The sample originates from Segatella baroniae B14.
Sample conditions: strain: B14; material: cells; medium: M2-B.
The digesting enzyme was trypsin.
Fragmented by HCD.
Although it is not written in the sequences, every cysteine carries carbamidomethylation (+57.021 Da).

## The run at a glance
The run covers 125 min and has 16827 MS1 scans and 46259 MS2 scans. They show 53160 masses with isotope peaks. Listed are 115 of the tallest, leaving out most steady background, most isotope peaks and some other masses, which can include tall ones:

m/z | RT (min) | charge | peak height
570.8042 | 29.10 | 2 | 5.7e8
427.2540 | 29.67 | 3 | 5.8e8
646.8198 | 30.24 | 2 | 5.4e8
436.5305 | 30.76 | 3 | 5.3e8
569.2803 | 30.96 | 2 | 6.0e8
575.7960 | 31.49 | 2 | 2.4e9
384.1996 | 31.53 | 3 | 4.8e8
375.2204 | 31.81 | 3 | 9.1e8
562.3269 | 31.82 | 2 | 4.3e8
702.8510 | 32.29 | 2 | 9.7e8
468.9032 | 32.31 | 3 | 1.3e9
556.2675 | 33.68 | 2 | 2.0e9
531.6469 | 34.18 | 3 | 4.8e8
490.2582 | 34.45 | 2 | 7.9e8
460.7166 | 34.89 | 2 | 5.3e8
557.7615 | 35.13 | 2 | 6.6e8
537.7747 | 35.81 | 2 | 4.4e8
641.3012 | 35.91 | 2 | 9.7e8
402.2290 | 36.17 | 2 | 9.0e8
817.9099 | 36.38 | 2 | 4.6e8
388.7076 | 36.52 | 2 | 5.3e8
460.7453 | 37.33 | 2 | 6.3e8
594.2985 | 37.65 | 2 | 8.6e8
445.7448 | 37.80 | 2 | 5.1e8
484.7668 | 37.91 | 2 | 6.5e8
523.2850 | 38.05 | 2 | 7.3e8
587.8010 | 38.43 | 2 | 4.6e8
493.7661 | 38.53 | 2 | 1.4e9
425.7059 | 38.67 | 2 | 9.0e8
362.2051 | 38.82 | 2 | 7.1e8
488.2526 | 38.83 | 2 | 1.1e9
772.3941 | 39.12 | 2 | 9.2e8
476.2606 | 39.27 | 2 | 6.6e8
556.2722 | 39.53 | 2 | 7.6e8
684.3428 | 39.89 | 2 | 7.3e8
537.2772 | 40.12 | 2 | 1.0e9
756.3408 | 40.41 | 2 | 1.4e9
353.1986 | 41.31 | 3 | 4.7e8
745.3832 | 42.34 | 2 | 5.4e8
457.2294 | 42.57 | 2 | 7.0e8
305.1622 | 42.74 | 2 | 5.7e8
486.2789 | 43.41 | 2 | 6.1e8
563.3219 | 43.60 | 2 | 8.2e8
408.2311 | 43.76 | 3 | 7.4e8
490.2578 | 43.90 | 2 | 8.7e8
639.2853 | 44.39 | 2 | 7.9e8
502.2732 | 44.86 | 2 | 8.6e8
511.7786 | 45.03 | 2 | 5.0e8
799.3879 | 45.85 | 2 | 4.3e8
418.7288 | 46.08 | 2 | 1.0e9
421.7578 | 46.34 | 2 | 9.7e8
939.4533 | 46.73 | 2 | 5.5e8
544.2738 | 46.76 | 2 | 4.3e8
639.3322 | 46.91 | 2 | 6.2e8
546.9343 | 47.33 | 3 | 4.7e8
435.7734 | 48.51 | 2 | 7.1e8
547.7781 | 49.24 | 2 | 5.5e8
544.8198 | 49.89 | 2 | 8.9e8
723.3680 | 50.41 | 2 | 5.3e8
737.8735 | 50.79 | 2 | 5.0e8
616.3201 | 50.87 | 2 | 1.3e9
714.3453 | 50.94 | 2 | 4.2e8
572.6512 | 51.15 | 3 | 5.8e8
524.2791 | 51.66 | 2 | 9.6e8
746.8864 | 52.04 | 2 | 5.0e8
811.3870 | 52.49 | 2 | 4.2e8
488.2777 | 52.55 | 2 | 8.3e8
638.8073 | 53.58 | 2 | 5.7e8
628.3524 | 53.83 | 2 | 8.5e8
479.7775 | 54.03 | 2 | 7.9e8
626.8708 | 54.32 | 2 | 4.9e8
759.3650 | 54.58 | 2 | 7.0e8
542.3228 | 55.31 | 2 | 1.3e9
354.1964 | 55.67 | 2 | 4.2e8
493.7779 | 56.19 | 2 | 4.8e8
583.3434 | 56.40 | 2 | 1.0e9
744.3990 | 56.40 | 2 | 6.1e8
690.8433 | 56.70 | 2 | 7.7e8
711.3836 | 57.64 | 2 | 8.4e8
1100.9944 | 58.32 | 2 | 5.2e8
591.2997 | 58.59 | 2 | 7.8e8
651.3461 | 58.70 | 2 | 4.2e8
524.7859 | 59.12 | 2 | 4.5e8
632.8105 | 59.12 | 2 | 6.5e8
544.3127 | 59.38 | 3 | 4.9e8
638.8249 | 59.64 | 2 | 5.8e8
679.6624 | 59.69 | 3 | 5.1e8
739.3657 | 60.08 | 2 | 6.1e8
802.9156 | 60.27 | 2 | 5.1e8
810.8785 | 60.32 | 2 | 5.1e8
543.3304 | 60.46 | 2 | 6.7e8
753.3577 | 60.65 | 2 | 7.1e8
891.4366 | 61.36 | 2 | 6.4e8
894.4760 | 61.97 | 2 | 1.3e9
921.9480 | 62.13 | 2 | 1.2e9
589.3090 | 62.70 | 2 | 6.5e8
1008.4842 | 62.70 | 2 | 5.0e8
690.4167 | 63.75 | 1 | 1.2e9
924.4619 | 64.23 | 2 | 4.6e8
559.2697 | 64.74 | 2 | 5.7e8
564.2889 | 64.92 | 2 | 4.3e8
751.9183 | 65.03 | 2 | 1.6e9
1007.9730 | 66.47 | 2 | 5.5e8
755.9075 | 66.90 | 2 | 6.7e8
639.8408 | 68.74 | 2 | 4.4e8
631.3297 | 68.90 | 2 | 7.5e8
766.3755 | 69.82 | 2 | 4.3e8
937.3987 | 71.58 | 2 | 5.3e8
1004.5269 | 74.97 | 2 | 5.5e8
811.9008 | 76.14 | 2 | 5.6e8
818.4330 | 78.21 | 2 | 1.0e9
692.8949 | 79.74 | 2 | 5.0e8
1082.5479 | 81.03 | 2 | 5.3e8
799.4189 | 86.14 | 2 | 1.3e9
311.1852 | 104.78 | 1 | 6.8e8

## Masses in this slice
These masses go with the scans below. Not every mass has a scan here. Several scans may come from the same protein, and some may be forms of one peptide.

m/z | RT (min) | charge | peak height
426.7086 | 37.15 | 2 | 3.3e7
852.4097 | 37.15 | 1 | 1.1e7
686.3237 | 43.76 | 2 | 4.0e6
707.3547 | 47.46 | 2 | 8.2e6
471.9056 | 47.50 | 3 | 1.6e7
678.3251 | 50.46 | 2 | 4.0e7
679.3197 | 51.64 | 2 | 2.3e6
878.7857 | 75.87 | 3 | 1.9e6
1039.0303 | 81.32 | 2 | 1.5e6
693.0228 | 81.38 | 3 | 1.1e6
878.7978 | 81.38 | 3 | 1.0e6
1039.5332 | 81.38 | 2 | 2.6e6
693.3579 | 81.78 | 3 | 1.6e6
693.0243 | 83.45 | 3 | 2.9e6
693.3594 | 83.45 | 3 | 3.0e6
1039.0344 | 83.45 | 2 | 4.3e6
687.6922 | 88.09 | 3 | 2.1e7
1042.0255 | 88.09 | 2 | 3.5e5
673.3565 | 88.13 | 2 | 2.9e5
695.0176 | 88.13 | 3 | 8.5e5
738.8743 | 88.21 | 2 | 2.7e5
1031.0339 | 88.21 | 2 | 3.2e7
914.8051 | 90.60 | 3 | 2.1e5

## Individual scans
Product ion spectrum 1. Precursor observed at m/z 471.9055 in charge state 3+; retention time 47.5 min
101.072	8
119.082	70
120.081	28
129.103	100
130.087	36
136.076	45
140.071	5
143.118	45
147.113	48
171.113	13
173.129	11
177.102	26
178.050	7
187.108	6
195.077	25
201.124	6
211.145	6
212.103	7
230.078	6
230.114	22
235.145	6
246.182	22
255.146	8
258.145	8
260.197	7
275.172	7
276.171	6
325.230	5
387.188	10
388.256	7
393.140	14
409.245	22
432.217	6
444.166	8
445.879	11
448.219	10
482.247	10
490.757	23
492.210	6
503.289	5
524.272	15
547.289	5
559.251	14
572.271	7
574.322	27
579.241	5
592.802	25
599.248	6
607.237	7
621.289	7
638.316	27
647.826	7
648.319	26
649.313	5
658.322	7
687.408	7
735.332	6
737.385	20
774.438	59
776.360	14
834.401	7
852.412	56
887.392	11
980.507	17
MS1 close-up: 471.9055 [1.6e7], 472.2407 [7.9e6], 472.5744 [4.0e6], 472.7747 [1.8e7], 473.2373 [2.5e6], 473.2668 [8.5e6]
ID: TQGFKDVNDYVK (near certain, 99%)
Peak assignments: 129.103 = y1-H2O; 852.412 = y7; 147.113 = y1; 136.076 = imm(Y); 130.087 = y1-NH3; 120.081 = imm(F); 638.316 = y5; 648.319 = y11-NH3²⁺; 592.802 = y10²⁺; 490.757 = y8²⁺; 230.114 = b2; 409.245 = y3; 246.182 = y2; 737.385 = y6; 980.507 = y8; 524.272 = y4; 393.140 = NDY internal; 448.219 = GFKD internal; 482.247 = y8-NH3²⁺; 101.072 = imm(Q); 834.401 = y7-H2O; 621.289 = y5-NH3; 212.103 = b2-H2O; 647.826 = y11-H2O²⁺; 492.210 = VNDY internal; 230.078 = ND internal; 276.171 = FK internal
Probable second peptide in the scan: AVSIADIQK [z=2] - 171.113 = b2; 258.145 = b3; 275.172 = y2; 388.256 = y3; 574.322 = y5; 687.408 = y6; 774.438 = y7

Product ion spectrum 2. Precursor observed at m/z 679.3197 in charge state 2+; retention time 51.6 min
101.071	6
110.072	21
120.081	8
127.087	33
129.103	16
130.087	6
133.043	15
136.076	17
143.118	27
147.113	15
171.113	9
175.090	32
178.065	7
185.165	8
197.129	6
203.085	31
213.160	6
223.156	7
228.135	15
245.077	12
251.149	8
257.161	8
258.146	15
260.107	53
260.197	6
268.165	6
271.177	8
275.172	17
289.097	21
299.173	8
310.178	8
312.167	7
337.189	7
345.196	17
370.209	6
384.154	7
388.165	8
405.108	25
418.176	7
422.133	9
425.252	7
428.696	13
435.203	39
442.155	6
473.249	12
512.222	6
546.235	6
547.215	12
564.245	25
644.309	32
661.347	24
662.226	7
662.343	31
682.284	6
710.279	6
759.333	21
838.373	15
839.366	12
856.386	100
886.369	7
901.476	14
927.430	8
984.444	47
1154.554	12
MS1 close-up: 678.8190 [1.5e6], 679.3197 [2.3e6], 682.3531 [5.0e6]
ID: AMGIGAPN(+0.98)GNYYK via the M+1 peak (likely, 65%); or something unlisted (long shot, 35%)
Peak assignments: 856.386 = y7; 260.107 = b3; 984.444 = y9; 644.309 = y5; 175.090 = a2; 203.085 = b2; 143.118 = GI-CO internal; 759.333 = y6; 136.076 = imm(Y); 129.103 = y1-H2O; 228.135 = GIG internal; 147.113 = y1; 428.696 = y7²⁺; 547.215 = PN(+0.98)GNY internal; 839.366 = y7-NH3; 1154.554 = y11; 171.113 = GI internal; 927.430 = y8; 310.178 = y2; 299.173 = GIGA internal; 384.154 = PN(+0.98)GN internal; 130.087 = y1-NH3; 710.279 = PN(+0.98)GNYY internal

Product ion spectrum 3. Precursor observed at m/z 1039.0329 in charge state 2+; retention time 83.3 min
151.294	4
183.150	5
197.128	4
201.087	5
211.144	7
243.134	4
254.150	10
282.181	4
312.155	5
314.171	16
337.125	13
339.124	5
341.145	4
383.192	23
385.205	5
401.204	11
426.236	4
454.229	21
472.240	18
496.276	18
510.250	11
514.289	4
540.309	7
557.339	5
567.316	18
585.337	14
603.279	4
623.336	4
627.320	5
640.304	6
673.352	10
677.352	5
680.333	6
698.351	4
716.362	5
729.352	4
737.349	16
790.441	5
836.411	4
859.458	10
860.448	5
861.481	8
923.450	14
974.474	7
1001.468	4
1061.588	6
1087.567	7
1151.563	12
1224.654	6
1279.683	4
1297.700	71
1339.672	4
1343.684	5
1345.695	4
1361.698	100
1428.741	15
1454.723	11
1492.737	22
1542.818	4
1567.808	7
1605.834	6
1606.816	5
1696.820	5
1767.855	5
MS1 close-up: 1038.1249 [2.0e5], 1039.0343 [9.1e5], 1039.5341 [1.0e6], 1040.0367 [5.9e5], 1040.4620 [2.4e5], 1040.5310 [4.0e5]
ID: ASIEALMPIIDSVGGM(+15.99)DTIK (very likely, 90%)
Peak assignments: 1361.698 = y13; 1297.700 = y13-CH4SO; 383.192 = b4-H2O; 1492.737 = y14; 454.229 = b5-H2O; 472.240 = b5; 567.316 = b6-H2O; 314.171 = IEA internal; 737.349 = y7; 1428.741 = y14-CH4SO; 923.450 = y9; 1151.563 = y11; 401.204 = b4; 673.352 = y7-CH4SO; 254.150 = b3-H2O; 974.474 = y10-CH4SO; 211.144 = PI internal; 1087.567 = y11-CH4SO; 680.333 = y6; 1605.834 = y15; 1343.684 = y13-H2O; 183.150 = PI-CO internal; 201.087 = EA internal; 716.362 = b7; 698.351 = b7-H2O; 836.411 = y8; 243.134 = IE internal
Probable second peptide in the scan: VPLAELDDYSIALSSITGGR [z=2] - 197.128 = b2; 790.441 = y8; 861.481 = y9; 1061.588 = y11; 1224.654 = y12

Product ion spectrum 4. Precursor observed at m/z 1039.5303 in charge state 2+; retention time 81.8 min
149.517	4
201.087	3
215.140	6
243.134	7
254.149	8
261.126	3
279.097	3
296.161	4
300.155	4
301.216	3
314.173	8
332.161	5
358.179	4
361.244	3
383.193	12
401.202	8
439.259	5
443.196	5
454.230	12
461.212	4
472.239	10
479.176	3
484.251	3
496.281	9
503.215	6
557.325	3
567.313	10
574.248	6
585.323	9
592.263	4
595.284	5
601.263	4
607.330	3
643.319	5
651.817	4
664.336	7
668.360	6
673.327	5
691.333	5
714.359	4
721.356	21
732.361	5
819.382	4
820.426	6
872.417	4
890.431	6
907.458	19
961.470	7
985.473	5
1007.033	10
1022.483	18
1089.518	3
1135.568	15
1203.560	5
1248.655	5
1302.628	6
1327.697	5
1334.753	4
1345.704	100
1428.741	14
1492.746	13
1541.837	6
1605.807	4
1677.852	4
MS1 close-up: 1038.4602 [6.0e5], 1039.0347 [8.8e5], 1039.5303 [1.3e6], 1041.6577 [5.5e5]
ID: ASIEALM(+15.99)PIIDSVGGMDTIK via the M+1 peak (near certain, 99%)
Peak assignments: 1345.704 = y13; 721.356 = y7; 907.458 = y9; 1022.483 = y10; 1135.568 = y11; 1428.741 = y14-CH4SO; 1492.746 = y14; 383.193 = b4-H2O; 454.230 = b5-H2O; 472.239 = b5; 567.313 = b6-H2O; 1007.033 = prec-CH4SO²⁺; 585.323 = b6; 401.202 = b4; 314.173 = IEA internal; 254.149 = b3-H2O; 664.336 = y6; 243.134 = IE internal; 668.360 = b7-CH4SO; 215.140 = TI internal; 890.431 = y9-NH3; 820.426 = y8; 1327.697 = y13-H2O; 732.361 = b7; 1248.655 = y12; 439.259 = PIID internal; 714.359 = b7-H2O; 1605.807 = y15; 358.179 = LM(+15.99)P internal; 296.161 = IEA-H2O internal; 201.087 = EA internal; 261.126 = LM(+15.99) internal; 361.244 = y3

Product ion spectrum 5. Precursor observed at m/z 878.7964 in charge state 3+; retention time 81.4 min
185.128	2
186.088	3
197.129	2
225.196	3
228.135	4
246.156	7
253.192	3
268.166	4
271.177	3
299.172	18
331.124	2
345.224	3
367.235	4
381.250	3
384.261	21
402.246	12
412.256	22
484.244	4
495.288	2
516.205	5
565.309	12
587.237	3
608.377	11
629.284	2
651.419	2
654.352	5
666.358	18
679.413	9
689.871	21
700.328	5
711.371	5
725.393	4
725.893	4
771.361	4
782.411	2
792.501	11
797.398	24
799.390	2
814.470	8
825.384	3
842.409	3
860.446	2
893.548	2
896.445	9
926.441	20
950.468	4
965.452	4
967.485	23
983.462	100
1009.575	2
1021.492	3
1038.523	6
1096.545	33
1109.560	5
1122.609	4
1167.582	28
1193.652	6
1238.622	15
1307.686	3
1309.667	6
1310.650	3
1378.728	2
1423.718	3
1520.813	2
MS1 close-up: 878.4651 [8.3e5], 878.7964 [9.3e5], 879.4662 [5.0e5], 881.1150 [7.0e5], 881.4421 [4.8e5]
ID: ALGGLP(+15.99)VALTNDANAAALGEMTYGVAR via the M+2 peak (toss-up, 50%); or ALGGLPVALTNDANAAALGEM(+15.99)TYGVAR via the M+2 peak (toss-up, 40%)
The peaks do not settle the modification site.
Peak assignments (best match): 983.462 = y9; 1096.545 = y10; 1167.582 = y11; 797.398 = y7; 412.256 = b5; 384.261 = a5; 926.441 = y8; 666.358 = y6; 299.172 = b4; 1238.622 = y12; 565.309 = y5; 402.246 = y4; 246.156 = y2; 1309.667 = y13; 965.452 = y9-H2O; 228.135 = LGG internal; 345.224 = y3; 271.177 = a4; 186.088 = AN internal; 331.124 = TND internal; 185.128 = b2

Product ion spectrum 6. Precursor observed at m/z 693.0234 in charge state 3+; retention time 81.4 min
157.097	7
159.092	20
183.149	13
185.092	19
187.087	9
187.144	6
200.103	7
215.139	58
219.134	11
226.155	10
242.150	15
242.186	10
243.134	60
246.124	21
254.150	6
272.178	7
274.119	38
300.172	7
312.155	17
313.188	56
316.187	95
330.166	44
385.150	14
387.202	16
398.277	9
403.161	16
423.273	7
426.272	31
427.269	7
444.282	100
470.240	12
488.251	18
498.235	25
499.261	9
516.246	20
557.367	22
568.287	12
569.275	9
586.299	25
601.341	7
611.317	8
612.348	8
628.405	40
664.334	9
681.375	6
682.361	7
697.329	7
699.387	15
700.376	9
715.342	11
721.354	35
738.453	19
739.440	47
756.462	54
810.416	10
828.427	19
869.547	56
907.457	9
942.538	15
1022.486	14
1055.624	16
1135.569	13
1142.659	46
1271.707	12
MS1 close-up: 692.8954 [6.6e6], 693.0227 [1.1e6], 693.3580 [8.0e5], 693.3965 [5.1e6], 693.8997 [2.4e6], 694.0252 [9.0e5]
ID: ASIEALM(+15.99)PIIDSVGGMDTIK (very likely, 90%)
Peak assignments: 721.354 = y7; 1022.486 = y10; 1135.569 = y11; 568.287 = y11²⁺; 242.186 = y2-H2O; 664.334 = y6; 907.457 = y9; 254.150 = b3-H2O
Probable second peptide in the scan: IESWLQAIKPSL [z=2] - 219.134 = y2; 243.134 = b2; 316.187 = y3; 330.166 = b3; 444.282 = y4; 516.246 = b4; 557.367 = y5; 628.405 = y6; 756.462 = y7; 828.427 = b7; 869.547 = y8; 1055.624 = y9; 1142.659 = y10; 1271.707 = y11

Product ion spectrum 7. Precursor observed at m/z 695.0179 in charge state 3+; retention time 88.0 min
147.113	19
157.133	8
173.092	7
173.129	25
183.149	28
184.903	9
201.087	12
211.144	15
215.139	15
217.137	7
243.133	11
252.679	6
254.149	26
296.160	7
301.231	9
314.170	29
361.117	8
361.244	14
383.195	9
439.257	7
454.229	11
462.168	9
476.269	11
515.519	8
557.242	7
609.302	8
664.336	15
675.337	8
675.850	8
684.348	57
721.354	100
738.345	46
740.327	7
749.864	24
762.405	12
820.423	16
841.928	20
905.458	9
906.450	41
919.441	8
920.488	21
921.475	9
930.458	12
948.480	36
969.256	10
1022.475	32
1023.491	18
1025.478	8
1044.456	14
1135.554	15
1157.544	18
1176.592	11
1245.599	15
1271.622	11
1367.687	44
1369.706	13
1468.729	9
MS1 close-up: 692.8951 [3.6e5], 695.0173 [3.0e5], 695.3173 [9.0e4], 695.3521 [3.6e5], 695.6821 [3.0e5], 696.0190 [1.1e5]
ID: ASIEALMPIIDSVGGMDTIK and a sodium ion in place of a proton (+21.982 Da), position not fixed by the fragments (very likely, 90%)
Peak assignments: 721.354 = y7; 684.348 = y13²⁺; 1367.687 = y13; 906.450 = y17²⁺; 314.170 = IEA internal; 183.149 = PI-CO internal; 254.149 = b3-H2O; 749.864 = y14²⁺; 841.928 = y16²⁺; 147.113 = y1; 1157.544 = y11; 820.423 = y8; 211.144 = PI internal; 215.139 = TI internal; 1245.599 = b12-H2O; 664.336 = y6; 361.244 = y3; 1044.456 = y10; 201.087 = EA internal; 476.269 = y4; 454.229 = y9²⁺; 243.133 = IE internal; 1176.592 = b11; 383.195 = b4-H2O; 675.337 = y13-H2O²⁺; 361.117 = GGMD internal; 296.160 = IEA-H2O internal; 173.092 = EA-CO internal

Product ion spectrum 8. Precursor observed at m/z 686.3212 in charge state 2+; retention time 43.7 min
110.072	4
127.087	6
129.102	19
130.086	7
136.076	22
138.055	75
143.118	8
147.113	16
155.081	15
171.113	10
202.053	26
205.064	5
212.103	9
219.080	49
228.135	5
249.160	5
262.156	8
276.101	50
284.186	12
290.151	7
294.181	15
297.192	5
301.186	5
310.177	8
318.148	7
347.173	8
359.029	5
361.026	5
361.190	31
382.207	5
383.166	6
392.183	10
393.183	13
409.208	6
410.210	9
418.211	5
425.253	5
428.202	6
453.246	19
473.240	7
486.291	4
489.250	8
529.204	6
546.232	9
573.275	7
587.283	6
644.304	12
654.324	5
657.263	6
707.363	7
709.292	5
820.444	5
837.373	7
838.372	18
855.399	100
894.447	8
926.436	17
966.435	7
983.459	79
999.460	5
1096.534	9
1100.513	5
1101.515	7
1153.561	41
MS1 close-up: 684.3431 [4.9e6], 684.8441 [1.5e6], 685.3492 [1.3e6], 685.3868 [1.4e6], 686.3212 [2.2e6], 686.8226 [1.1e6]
ID: AM(+15.99)GIGAPNGNYYK (near certain, 99%)
Peak assignments: 855.399 = y7; 983.459 = y9; 276.101 = b3; 219.080 = b2; 1153.561 = y11; 136.076 = imm(Y); 453.246 = b6-CH4SO; 129.102 = y1-H2O; 838.372 = y7-NH3; 926.436 = y8; 147.113 = y1; 155.081 = b2-CH4SO; 644.304 = y5; 171.113 = GI internal; 546.232 = PNGNY internal; 212.103 = b3-CH4SO; 1096.534 = y10; 310.177 = y2; 143.118 = GI-CO internal; 966.435 = y9-NH3; 318.148 = M(+15.99)GI internal; 130.086 = y1-NH3; 473.240 = y3; 383.166 = PNGN internal; 428.202 = y7²⁺; 587.283 = y4; 205.064 = M(+15.99)G internal; 654.324 = prec-CH4SO²⁺; 228.135 = GIG internal; 382.207 = b5-CH4SO; 709.292 = PNGNYY internal

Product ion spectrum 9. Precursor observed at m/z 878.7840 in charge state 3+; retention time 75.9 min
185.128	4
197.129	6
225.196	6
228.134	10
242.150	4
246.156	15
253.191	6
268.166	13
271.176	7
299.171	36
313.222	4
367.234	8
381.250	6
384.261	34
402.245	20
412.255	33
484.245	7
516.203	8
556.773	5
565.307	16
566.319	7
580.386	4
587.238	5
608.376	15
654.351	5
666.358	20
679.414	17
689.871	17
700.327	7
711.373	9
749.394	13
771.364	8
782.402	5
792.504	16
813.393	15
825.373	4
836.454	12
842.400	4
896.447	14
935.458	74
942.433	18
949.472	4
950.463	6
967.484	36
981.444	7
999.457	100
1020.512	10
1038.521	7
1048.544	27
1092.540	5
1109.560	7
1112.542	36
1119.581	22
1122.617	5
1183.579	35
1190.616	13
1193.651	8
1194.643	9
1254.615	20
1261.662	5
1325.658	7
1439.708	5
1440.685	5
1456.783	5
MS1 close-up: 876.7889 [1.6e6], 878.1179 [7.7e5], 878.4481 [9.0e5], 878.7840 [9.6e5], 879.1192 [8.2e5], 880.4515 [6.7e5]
ID: ALGGLPVALTNDANAAALGEM(+15.99)TYGVAR via the M+2 peak (near certain, 99%)
Peak assignments: 999.457 = y9; 935.458 = y9-CH4SO; 1112.542 = y10; 299.171 = b4; 1183.579 = y11; 384.261 = a5; 412.255 = b5; 1048.544 = y10-CH4SO; 1119.581 = y11-CH4SO; 402.245 = y4; 1254.615 = y12; 666.358 = y6; 942.433 = y8; 679.414 = b8; 792.504 = b9; 565.307 = y5; 813.393 = y7; 246.156 = y2; 608.376 = b7; 1190.616 = y12-CH4SO; 268.166 = GLP internal; 749.394 = y7-CH4SO; 228.134 = LGG internal; 1193.651 = b13; 367.234 = GLPV internal; 981.444 = y9-H2O; 271.176 = a4; 1325.658 = y13; 381.250 = LPVA internal; 197.129 = PV internal; 556.773 = y10²⁺; 1122.617 = b12; 185.128 = b2; 580.386 = a7; 242.150 = b3

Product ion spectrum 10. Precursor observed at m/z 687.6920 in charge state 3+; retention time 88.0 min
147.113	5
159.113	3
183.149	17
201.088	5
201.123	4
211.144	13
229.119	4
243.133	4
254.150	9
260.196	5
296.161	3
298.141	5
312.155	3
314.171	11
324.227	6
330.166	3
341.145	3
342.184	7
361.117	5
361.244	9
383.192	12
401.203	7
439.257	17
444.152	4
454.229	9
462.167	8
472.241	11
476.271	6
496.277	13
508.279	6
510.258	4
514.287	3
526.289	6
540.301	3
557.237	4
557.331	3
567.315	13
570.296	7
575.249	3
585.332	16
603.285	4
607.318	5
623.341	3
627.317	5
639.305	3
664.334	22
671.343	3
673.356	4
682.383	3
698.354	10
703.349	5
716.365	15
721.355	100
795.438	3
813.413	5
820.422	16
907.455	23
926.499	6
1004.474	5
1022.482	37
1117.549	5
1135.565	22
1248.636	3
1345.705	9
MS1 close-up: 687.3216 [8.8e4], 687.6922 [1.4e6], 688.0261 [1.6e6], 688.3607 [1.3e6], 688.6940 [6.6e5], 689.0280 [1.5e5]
Against scan 6, the neutral mass is about 15.99 Da lighter. Recurring here: that scan's y6, y7, y9, y10 and y11.
ID: ASIEALMPIIDSVGGMDTIK (near certain, 99%)
Peak assignments: 721.355 = y7; 1022.482 = y10; 907.455 = y9; 664.334 = y6; 1135.565 = y11; 439.257 = PIID internal; 183.149 = PI-CO internal; 820.422 = y8; 716.365 = b7; 567.315 = b6-H2O; 211.144 = PI internal; 383.192 = b4-H2O; 314.171 = IEA internal; 472.241 = b5; 698.354 = b7-H2O; 454.229 = y9²⁺; 361.244 = y3; 254.150 = b3-H2O; 1345.705 = y13; 401.203 = b4; 342.184 = LMP internal; 476.271 = y4; 324.227 = PII internal; 526.289 = PIIDS internal; 926.499 = b9; 1004.474 = y10-H2O; 361.117 = GGMD internal; 201.088 = EA internal; 703.349 = y7-H2O; 147.113 = y1; 1117.549 = y11-H2O; 260.196 = y2; 813.413 = b8; 243.133 = IE internal; 673.356 = y13²⁺; 229.119 = ID internal; 201.123 = SI internal; 312.155 = SIE-H2O internal; 330.166 = SIE internal; 296.161 = IEA-H2O internal

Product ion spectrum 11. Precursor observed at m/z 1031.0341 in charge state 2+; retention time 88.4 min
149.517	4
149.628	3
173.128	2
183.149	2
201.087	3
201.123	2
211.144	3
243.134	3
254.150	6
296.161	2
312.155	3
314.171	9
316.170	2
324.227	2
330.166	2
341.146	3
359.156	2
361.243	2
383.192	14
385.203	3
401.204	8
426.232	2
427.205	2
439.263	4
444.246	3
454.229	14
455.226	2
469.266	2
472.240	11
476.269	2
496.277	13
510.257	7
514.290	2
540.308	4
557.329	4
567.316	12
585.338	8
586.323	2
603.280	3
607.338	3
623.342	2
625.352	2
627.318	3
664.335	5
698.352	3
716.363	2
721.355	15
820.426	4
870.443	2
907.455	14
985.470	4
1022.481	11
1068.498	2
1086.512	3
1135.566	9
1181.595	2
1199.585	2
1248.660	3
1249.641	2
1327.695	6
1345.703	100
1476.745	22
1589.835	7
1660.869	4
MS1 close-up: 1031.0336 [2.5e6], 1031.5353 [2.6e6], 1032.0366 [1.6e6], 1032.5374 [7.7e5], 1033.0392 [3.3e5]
Same neutral mass as scan 10, at another charge and at about the same time. Shared peaks include that scan's y4, y6, y7, y8, y9, y10, y11 and y13.
ID: ASIEALMPIIDSVGGMDTIK (near certain, 99%)
Peak assignments: 1345.703 = y13; 1476.745 = y14; 721.355 = y7; 907.455 = y9; 454.229 = b5-H2O; 383.192 = b4-H2O; 567.316 = b6-H2O; 472.240 = b5; 1022.481 = y10; 1135.566 = y11; 314.171 = IEA internal; 401.204 = b4; 1589.835 = y15; 254.150 = b3-H2O; 1327.695 = y13-H2O; 664.335 = y6; 820.426 = y8; 1660.869 = y16; 1248.660 = y12; 698.352 = b7-H2O; 243.134 = IE internal; 312.155 = SIE-H2O internal; 444.246 = a5; 201.087 = EA internal; 211.144 = PI internal; 476.269 = y4; 330.166 = SIE internal; 173.128 = SI-CO internal; 296.161 = IEA-H2O internal; 716.363 = b7; 361.243 = y3; 183.149 = PI-CO internal; 201.123 = SI internal; 324.227 = PII internal; 316.170 = ALM internal; 359.156 = DSVG internal; 625.352 = PIIDSV internal

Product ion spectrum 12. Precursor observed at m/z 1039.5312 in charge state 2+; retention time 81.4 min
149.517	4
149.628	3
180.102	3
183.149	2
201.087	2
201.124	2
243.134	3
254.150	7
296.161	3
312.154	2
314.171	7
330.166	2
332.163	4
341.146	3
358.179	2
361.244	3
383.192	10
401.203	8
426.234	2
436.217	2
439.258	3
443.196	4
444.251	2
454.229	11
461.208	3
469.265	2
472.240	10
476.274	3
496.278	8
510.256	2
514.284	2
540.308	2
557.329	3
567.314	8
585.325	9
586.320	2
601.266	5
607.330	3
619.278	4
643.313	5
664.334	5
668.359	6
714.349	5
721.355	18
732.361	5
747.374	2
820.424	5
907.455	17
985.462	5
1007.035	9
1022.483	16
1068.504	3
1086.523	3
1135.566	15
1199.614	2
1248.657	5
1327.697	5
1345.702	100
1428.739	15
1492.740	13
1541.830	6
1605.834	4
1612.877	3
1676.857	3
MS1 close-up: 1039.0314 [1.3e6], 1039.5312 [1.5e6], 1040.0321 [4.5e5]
ID: ASIEALM(+15.99)PIIDSVGGMDTIK via the M+1 peak (near certain, 99%)
Peak assignments: 1345.702 = y13; 721.355 = y7; 907.455 = y9; 1022.483 = y10; 1135.566 = y11; 1428.739 = y14-CH4SO; 1492.740 = y14; 454.229 = b5-H2O; 383.192 = b4-H2O; 472.240 = b5; 585.325 = b6; 1007.035 = prec-CH4SO²⁺; 567.314 = b6-H2O; 401.203 = b4; 254.150 = b3-H2O; 314.171 = IEA internal; 668.359 = b7-CH4SO; 1541.830 = y15-CH4SO; 820.424 = y8; 664.334 = y6; 1327.697 = y13-H2O; 732.361 = b7; 714.349 = b7-H2O; 1248.657 = y12; 332.163 = ALM(+15.99) internal; 1605.834 = y15; 243.134 = IE internal; 439.258 = PIID internal; 476.274 = y4; 1676.857 = y16; 461.208 = EALM(+15.99) internal; 296.161 = IEA-H2O internal; 361.244 = y3; 557.329 = a6; 312.154 = SIE-H2O internal; 358.179 = LM(+15.99)P internal; 201.087 = EA internal; 330.166 = SIE internal; 201.124 = SI internal

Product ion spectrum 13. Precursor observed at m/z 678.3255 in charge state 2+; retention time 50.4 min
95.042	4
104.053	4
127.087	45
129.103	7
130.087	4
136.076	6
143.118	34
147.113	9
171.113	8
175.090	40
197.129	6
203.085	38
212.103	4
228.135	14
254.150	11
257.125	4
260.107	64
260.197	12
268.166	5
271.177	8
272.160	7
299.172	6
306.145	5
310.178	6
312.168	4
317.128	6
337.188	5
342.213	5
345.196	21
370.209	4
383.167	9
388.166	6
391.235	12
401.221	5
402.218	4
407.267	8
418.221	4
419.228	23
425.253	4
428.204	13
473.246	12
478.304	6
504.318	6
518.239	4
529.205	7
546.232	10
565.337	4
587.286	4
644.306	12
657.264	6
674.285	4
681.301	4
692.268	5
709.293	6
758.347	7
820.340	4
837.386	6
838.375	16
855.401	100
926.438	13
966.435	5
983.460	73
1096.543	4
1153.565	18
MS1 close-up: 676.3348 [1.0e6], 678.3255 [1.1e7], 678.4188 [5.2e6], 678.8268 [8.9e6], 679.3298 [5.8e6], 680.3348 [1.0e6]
Relative to scan 8, the neutral mass is about 15.99 Da lighter. The peaks in common include that scan's y4, y5, y7, y7²⁺, y8, y9, y10 and y11. Moved by the same mass: that scan's b2 to 203.085, b3 to 260.107.
ID: AMGIGAPNGNYYK (near certain, 99%)
Peak assignments: 855.401 = y7; 983.460 = y9; 260.107 = b3; 175.090 = a2; 203.085 = b2; 143.118 = GI-CO internal; 1153.565 = y11; 838.375 = y7-NH3; 228.135 = GIG internal; 926.438 = y8; 428.204 = y7²⁺; 644.306 = y5; 546.232 = PNGNY internal; 147.113 = y1; 383.167 = PNGN internal; 171.113 = GI internal; 758.347 = y6; 129.103 = y1-H2O; 310.178 = y2; 299.172 = GIGA internal; 709.293 = PNGNYY internal; 136.076 = imm(Y); 966.435 = y9-NH3; 212.103 = PN internal; 1096.543 = y10; 104.053 = imm(M); 587.286 = y4; 130.087 = y1-NH3

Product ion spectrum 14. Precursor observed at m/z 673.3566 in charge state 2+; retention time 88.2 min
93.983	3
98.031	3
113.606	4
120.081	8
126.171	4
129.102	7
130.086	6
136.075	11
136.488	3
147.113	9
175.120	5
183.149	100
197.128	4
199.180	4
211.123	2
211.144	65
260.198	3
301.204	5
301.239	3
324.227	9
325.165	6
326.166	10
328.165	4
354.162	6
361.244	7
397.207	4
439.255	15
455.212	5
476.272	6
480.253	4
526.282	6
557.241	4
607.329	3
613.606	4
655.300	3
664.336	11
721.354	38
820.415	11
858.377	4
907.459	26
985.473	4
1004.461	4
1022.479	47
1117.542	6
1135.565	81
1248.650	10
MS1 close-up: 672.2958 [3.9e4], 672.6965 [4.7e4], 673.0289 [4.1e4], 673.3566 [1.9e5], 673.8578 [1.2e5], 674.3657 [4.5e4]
Compared with scan 11, this peptide measures about 715.36 Da lighter. The peaks in common include that scan's y4, y6, y7, y8, y9, y10, y11 and y12.
ID: PIIDSVGGMDTIK (near certain, 99%)
Peak assignments: 183.149 = a2; 1135.565 = y11; 211.144 = b2; 1022.479 = y10; 721.354 = y7; 907.459 = y9; 439.255 = b4; 664.336 = y6; 820.415 = y8; 1248.650 = y12; 147.113 = y1; 324.227 = b3; 129.102 = y1-H2O; 361.244 = y3; 526.282 = b5; 476.272 = y4; 1117.542 = y11-H2O; 130.086 = y1-NH3; 985.473 = b10; 1004.461 = y10-H2O; 260.198 = y2

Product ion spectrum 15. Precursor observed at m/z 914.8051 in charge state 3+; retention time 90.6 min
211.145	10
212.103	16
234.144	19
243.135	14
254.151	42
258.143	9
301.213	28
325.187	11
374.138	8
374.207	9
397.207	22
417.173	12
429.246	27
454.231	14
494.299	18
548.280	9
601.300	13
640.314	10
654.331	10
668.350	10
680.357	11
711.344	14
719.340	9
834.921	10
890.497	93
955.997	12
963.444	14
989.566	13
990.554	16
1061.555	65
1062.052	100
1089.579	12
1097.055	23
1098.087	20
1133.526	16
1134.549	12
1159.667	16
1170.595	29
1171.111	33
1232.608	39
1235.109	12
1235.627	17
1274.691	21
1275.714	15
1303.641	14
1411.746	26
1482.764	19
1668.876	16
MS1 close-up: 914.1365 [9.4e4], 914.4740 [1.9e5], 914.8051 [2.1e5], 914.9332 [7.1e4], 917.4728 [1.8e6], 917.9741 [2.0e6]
ID: GTIEFAPNLEWAHDGIVPLADLFSK via the M+2 peak (near certain, 99%)
Peak assignments: 1062.052 = y19²⁺ 13C; 890.497 = y8; 1061.555 = y19²⁺; 254.151 = b3-H2O; 1170.595 = y21²⁺; 1411.746 = y13; 1097.055 = y20²⁺; 397.207 = PLAD internal; 1274.691 = y12; 234.144 = y2; 494.299 = y4; 1159.667 = y11; 1668.876 = y15; 212.103 = PN internal; 454.231 = PNLE internal; 711.344 = PNLEWA internal; 601.300 = b6-H2O; 989.566 = y9; 955.997 = y17²⁺; 1235.109 = y22²⁺; 680.357 = y6; 325.187 = PNL internal; 211.145 = PL internal; 548.280 = b5

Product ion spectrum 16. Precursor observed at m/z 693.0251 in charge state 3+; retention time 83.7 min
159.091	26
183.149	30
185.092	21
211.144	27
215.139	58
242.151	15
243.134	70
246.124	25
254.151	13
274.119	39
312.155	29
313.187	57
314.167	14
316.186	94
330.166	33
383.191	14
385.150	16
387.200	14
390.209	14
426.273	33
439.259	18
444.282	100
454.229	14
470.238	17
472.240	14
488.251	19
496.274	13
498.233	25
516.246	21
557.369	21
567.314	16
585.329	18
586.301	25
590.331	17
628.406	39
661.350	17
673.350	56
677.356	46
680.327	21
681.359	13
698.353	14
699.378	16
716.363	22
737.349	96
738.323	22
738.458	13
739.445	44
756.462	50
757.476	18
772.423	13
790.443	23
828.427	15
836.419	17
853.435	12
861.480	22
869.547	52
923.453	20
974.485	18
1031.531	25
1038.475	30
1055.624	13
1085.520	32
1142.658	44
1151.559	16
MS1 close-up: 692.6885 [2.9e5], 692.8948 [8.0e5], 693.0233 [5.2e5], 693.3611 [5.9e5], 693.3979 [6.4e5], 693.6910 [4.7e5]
Same neutral mass as scan 3, at another charge and at about the same time. The peaks in common include scan 3's b5, b7, y6, y7, y8, y9 and y11.
ID: ASIEALMPIIDSVGGM(+15.99)DTIK (near certain, 99%)
Peak assignments: 737.349 = y7; 673.350 = y7-CH4SO; 1038.475 = y10; 312.155 = y5²⁺; 716.363 = b7; 680.327 = y6; 923.453 = y9; 585.329 = b6; 836.419 = y8; 1151.559 = y11; 567.314 = b6-H2O; 454.229 = b5-H2O; 383.191 = b4-H2O; 472.240 = b5; 698.353 = b7-H2O; 681.359 = y13²⁺; 254.151 = b3-H2O; 772.423 = y8-CH4SO
Probable second peptide in the scan: IESWLQAIKPSL [z=2] - 243.134 = b2; 316.186 = y3; 330.166 = b3; 444.282 = y4; 516.246 = b4; 557.369 = y5; 628.406 = y6; 756.462 = y7; 828.427 = b7; 869.547 = y8; 1055.624 = y9; 1142.658 = y10

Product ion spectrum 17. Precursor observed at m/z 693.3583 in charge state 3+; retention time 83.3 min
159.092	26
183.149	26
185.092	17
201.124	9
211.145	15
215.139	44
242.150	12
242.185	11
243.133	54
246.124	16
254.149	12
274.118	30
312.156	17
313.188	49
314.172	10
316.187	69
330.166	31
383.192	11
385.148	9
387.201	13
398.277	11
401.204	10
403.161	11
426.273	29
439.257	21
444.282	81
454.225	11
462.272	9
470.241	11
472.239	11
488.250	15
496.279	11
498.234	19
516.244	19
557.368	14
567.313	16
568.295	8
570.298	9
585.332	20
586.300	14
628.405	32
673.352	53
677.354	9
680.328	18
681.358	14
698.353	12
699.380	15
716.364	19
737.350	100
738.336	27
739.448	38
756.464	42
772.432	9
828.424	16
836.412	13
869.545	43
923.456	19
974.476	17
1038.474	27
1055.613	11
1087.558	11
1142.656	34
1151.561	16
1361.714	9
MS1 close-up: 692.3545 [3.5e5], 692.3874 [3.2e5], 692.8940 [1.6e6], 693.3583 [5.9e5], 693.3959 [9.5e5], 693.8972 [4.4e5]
ID: ASIEALMPIIDSVGGM(+15.99)DTIK via the M+1 peak (near certain, 99%)
Peak assignments: 737.350 = y7; 673.352 = y7-CH4SO; 330.166 = SIE internal; 1038.474 = y10; 439.257 = PIID internal; 585.332 = b6; 923.456 = y9; 716.364 = b7; 680.328 = y6; 312.156 = y5²⁺; 974.476 = y10-CH4SO; 1151.561 = y11; 567.313 = b6-H2O; 681.358 = y13²⁺; 836.412 = y8; 698.353 = b7-H2O; 254.149 = b3-H2O; 472.239 = b5; 242.185 = y2-H2O; 383.192 = b4-H2O; 1087.558 = y11-CH4SO; 454.225 = b5-H2O; 314.172 = IEA internal; 401.204 = b4; 1361.714 = y13

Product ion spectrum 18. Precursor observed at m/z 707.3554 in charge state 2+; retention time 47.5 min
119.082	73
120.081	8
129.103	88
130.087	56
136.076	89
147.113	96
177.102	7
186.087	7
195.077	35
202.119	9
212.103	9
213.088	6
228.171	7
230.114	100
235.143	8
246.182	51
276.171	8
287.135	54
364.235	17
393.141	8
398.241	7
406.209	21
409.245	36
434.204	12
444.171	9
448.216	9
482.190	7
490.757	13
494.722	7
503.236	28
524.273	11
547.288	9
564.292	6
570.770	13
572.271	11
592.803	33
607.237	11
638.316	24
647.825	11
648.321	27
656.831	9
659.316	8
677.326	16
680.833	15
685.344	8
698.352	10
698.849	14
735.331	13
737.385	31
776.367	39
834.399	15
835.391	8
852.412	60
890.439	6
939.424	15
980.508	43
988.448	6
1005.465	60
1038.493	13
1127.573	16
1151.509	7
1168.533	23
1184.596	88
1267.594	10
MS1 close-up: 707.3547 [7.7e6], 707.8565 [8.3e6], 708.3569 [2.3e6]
Same neutral mass as scan 1, at another charge and at about the same time. Recurring here: scan 1's y3, y4, y5, y6, y7, y8, y8²⁺ and y10²⁺.
ID: TQGFKDVNDYVK (near certain, 99%)
Peak assignments: 230.114 = b2; 147.113 = y1; 136.076 = imm(Y); 1184.596 = y10; 129.103 = y1-H2O; 852.412 = y7; 1005.465 = b9; 130.087 = y1-NH3; 287.135 = b3; 246.182 = y2; 980.508 = y8; 409.245 = y3; 592.803 = y10²⁺; 737.385 = y6; 503.236 = b9²⁺; 648.321 = y11-NH3²⁺; 638.316 = y5; 1168.533 = b10; 406.209 = a4; 1127.573 = y9; 677.326 = b6; 834.399 = y7-H2O; 698.849 = prec-NH3²⁺; 490.757 = y8²⁺; 434.204 = b4; 524.273 = y4; 647.825 = y11-H2O²⁺; 1267.594 = b11; 698.352 = prec-H2O²⁺; 444.171 = DVND internal; 656.831 = y11²⁺; 212.103 = b2-H2O; 202.119 = a2; 835.391 = y7-NH3; 120.081 = imm(F); 393.141 = NDY internal; 659.316 = b6-H2O; 276.171 = FK internal; 186.087 = QG internal; 494.722 = b9-NH3²⁺; 228.171 = y2-H2O; 1151.509 = b10-NH3; 890.439 = b8; 213.088 = b2-NH3; 988.448 = b9-NH3; 564.292 = y9²⁺

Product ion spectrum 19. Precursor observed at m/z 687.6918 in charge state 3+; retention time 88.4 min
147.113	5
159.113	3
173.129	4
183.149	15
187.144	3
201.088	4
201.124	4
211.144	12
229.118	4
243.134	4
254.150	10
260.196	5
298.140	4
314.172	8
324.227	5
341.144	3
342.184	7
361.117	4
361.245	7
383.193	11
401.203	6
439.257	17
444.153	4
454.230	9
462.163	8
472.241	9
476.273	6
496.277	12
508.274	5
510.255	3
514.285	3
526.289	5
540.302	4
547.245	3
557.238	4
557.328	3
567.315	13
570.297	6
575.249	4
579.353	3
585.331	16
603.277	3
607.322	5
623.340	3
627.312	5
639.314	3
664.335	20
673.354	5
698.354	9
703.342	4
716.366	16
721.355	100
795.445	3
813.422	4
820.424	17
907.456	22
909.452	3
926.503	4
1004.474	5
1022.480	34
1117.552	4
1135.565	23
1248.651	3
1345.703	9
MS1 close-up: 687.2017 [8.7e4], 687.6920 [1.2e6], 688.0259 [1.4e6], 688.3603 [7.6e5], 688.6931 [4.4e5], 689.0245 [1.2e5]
Same neutral mass as scan 11, at another charge and at about the same time. Shared peaks include scan 11's y6, y7, y8, y9, y10, y11, y12 and y13.
ID: ASIEALMPIIDSVGGMDTIK (near certain, 99%)
Peak assignments: 721.355 = y7; 1022.480 = y10; 1135.565 = y11; 907.456 = y9; 664.335 = y6; 820.424 = y8; 439.257 = PIID internal; 585.331 = b6; 716.366 = b7; 183.149 = PI-CO internal; 567.315 = b6-H2O; 211.144 = PI internal; 383.193 = b4-H2O; 254.150 = b3-H2O; 698.354 = b7-H2O; 454.230 = y9²⁺; 472.241 = b5; 1345.703 = y13; 314.172 = IEA internal; 361.245 = y3; 342.184 = LMP internal; 476.273 = y4; 401.203 = b4; 324.227 = PII internal; 526.289 = PIIDS internal; 673.354 = y13²⁺; 1004.474 = y10-H2O; 147.113 = y1; 260.196 = y2; 926.503 = b9; 703.342 = y7-H2O; 1117.552 = y11-H2O; 201.088 = EA internal; 173.129 = SI-CO internal; 813.422 = b8; 361.117 = GGMD internal; 229.118 = ID internal; 243.134 = IE internal; 201.124 = SI internal; 1248.651 = y12; 557.328 = a6

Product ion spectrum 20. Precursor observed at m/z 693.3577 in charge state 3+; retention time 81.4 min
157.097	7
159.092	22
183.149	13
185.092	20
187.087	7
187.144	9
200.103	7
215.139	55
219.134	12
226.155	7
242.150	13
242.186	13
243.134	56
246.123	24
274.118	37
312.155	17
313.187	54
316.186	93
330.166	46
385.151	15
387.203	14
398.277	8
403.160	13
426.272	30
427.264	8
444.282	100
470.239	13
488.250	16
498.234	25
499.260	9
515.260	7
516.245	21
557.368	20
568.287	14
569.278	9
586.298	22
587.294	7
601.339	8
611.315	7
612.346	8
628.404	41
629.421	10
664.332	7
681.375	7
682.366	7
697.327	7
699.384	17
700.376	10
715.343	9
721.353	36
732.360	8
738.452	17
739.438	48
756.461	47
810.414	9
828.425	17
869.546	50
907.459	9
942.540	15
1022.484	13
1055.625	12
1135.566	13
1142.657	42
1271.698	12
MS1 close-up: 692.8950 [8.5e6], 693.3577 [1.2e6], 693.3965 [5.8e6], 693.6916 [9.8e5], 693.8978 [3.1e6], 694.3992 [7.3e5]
ID: ASIEALM(+15.99)PIIDSVGGMDTIK via the M+1 peak (very likely, 85%); or something unlisted (long shot, 15%)
Peak assignments: 721.353 = y7; 568.287 = y11²⁺; 242.186 = y2-H2O; 1022.484 = y10; 1135.566 = y11; 907.459 = y9; 732.360 = b7; 664.332 = y6

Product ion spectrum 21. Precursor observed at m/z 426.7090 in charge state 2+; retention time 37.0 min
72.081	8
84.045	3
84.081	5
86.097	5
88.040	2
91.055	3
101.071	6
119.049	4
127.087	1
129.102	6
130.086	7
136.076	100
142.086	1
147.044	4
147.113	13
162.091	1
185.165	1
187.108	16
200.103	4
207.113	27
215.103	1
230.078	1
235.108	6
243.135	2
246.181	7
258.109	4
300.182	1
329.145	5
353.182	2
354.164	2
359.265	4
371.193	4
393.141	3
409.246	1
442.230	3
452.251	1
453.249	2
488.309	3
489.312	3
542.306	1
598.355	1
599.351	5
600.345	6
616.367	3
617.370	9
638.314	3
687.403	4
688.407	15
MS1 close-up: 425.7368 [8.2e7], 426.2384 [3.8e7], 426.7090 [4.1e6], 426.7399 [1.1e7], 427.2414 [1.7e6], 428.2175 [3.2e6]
Relative to scan 1, the neutral mass is about 561.29 Da lighter. Shared peaks include scan 1's y1, y2, y3 and y5.
ID: DVNDYVK (near certain, 98%)
Peak assignments: 136.076 = imm(Y); 187.108 = a2; 147.113 = y1; 72.081 = imm(V); 246.181 = y2; 130.086 = y1-NH3; 129.102 = y1-H2O; 329.145 = b3; 84.081 = imm(K-NH3); 638.314 = y5; 393.141 = NDY internal; 88.040 = a1; 230.078 = ND internal; 215.103 = b2; 409.246 = y3
Probable second peptide in the scan: YAQELVK [z=2] - 235.108 = b2; 359.265 = y3; 488.309 = y4; 616.367 = y5; 687.403 = y6

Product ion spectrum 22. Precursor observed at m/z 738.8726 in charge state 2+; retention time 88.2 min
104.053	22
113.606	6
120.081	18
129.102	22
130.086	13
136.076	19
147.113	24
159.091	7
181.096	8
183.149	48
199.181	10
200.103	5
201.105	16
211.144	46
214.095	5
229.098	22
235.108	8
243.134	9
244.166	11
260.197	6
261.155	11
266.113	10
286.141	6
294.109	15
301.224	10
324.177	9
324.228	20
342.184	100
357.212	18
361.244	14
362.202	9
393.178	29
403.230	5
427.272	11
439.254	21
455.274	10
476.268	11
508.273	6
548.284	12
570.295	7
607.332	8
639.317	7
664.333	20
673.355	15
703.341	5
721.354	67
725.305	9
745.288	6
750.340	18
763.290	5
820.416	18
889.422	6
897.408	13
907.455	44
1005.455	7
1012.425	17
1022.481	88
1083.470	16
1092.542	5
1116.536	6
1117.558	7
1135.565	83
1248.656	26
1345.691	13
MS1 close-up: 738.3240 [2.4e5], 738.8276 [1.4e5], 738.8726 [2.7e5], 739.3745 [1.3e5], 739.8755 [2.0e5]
Compared with scan 14, this peptide measures about 131.03 Da heavier. The peaks in common include that scan's y4, y6, y7, y8, y9, y10, y11 and y12. Shifted by that mass: that scan's b2 to 342.184 (b3 here), b4 to 570.295 (b5 here).
ID: MPIIDSVGGMDTIK (near certain, 99%)
Peak assignments: 342.184 = b3; 1022.481 = y10; 1135.565 = y11; 721.354 = y7; 183.149 = PI-CO internal; 211.144 = PI internal; 907.455 = y9; 1248.656 = y12; 147.113 = y1; 104.053 = imm(M); 129.102 = y1-H2O; 229.098 = b2; 439.254 = PIID internal; 664.333 = y6; 324.228 = PII internal; 820.416 = y8; 201.105 = a2; 673.355 = y13²⁺; 361.244 = y3; 130.086 = y1-NH3; 1345.691 = y13; 476.268 = y4; 324.177 = b3-H2O; 1005.455 = y10-NH3; 1117.558 = y11-H2O; 639.317 = b6-H2O; 570.295 = b5; 260.197 = y2; 703.341 = y7-H2O

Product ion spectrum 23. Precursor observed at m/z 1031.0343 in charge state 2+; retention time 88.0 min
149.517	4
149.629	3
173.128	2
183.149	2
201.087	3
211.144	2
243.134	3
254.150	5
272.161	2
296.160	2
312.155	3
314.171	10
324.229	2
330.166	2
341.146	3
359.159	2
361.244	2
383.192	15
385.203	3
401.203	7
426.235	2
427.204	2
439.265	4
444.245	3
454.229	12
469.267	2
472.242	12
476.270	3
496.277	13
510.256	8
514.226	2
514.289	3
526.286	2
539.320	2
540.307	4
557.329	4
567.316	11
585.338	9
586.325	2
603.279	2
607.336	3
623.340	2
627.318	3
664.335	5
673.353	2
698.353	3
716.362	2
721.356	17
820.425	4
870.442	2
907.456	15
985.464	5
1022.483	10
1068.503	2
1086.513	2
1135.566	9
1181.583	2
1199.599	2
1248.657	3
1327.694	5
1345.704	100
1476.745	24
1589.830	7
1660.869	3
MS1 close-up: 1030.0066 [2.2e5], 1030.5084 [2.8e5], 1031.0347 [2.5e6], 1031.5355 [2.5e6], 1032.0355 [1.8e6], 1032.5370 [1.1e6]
Same neutral mass as scan 10, in a different charge state and at about the same time. Shared peaks include scan 10's y6, y7, y8, y9, y10, y11, y13 and y13²⁺.
ID: ASIEALMPIIDSVGGMDTIK (near certain, 99%)
Peak assignments: 1345.704 = y13; 1476.745 = y14; 721.356 = y7; 383.192 = b4-H2O; 907.456 = y9; 454.229 = b5-H2O; 472.242 = b5; 567.316 = b6-H2O; 1022.483 = y10; 314.171 = IEA internal; 1135.566 = y11; 1589.830 = y15; 401.203 = b4; 254.150 = b3-H2O; 1327.694 = y13-H2O; 664.335 = y6; 820.425 = y8; 1660.869 = y16; 1248.657 = y12; 201.087 = EA internal; 243.134 = IE internal; 698.353 = b7-H2O; 312.155 = SIE-H2O internal; 444.245 = a5; 476.270 = y4; 211.144 = PI internal; 330.166 = SIE internal; 183.149 = PI-CO internal; 716.362 = b7; 296.160 = IEA-H2O internal; 361.244 = y3; 526.286 = PIIDS internal; 359.159 = DSVG internal; 324.229 = PII internal; 272.161 = b3; 673.353 = y13²⁺

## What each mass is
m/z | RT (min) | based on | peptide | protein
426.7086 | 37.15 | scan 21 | DVNDYVK | glcK
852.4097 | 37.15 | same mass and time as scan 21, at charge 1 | DVNDYVK | glcK
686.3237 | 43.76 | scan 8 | AM(+15.99)GIGAPNGNYYK | glcK
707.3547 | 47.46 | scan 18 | TQGFKDVNDYVK | glcK
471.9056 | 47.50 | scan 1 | TQGFKDVNDYVK | glcK
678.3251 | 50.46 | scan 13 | AMGIGAPNGNYYK | glcK
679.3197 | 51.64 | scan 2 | AMGIGAPN(+0.98)GNYYK via the M+1 peak (uncertain) | glcK, if the peptide is right
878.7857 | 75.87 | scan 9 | ALGGLPVALTNDANAAALGEM(+15.99)TYGVAR via the M+2 peak | glcK
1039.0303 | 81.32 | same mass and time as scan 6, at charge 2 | ASIEALM(+15.99)PIIDSVGGMDTIK | glcK
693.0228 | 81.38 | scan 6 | ASIEALM(+15.99)PIIDSVGGMDTIK | glcK
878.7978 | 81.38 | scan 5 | ALGGLP(+15.99)VALTNDANAAALGEMTYGVAR via the M+2 peak (site uncertain) | glcK
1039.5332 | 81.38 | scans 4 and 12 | ASIEALM(+15.99)PIIDSVGGMDTIK via the M+1 peak | glcK
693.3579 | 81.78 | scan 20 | ASIEALM(+15.99)PIIDSVGGMDTIK via the M+1 peak | glcK
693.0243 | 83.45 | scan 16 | ASIEALMPIIDSVGGM(+15.99)DTIK | glcK
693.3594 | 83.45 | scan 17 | ASIEALMPIIDSVGGM(+15.99)DTIK via the M+1 peak | glcK
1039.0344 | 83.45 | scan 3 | ASIEALMPIIDSVGGM(+15.99)DTIK | glcK
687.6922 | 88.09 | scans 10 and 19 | ASIEALMPIIDSVGGMDTIK | glcK
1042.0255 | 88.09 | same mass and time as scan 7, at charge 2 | ASIEALMPIIDSVGGMDTIK with a sodium ion in place of a proton (+21.982 Da); the site is not settled | glcK
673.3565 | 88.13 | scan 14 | PIIDSVGGMDTIK | glcK
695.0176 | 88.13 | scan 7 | ASIEALMPIIDSVGGMDTIK with a sodium ion in place of a proton (+21.982 Da) (unlocalised) | glcK
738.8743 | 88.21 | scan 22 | MPIIDSVGGMDTIK | glcK
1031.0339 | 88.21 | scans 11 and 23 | ASIEALMPIIDSVGGMDTIK | glcK
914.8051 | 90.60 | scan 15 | GTIEFAPNLEWAHDGIVPLADLFSK via the M+2 peak | glcK

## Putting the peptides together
- Scans 1, 3, 4, 5, 6, 7, 8, 9, 10, 11, 12, 13, 14, 15, 16, 17, 18, 19, 20, 21, 22 and 23: 8 peptides of Glucokinase (glcK, D8DZL8, Segatella baroniae). These scans cover residues 39-135 of its 326 residues. Scan 2 may belong here too.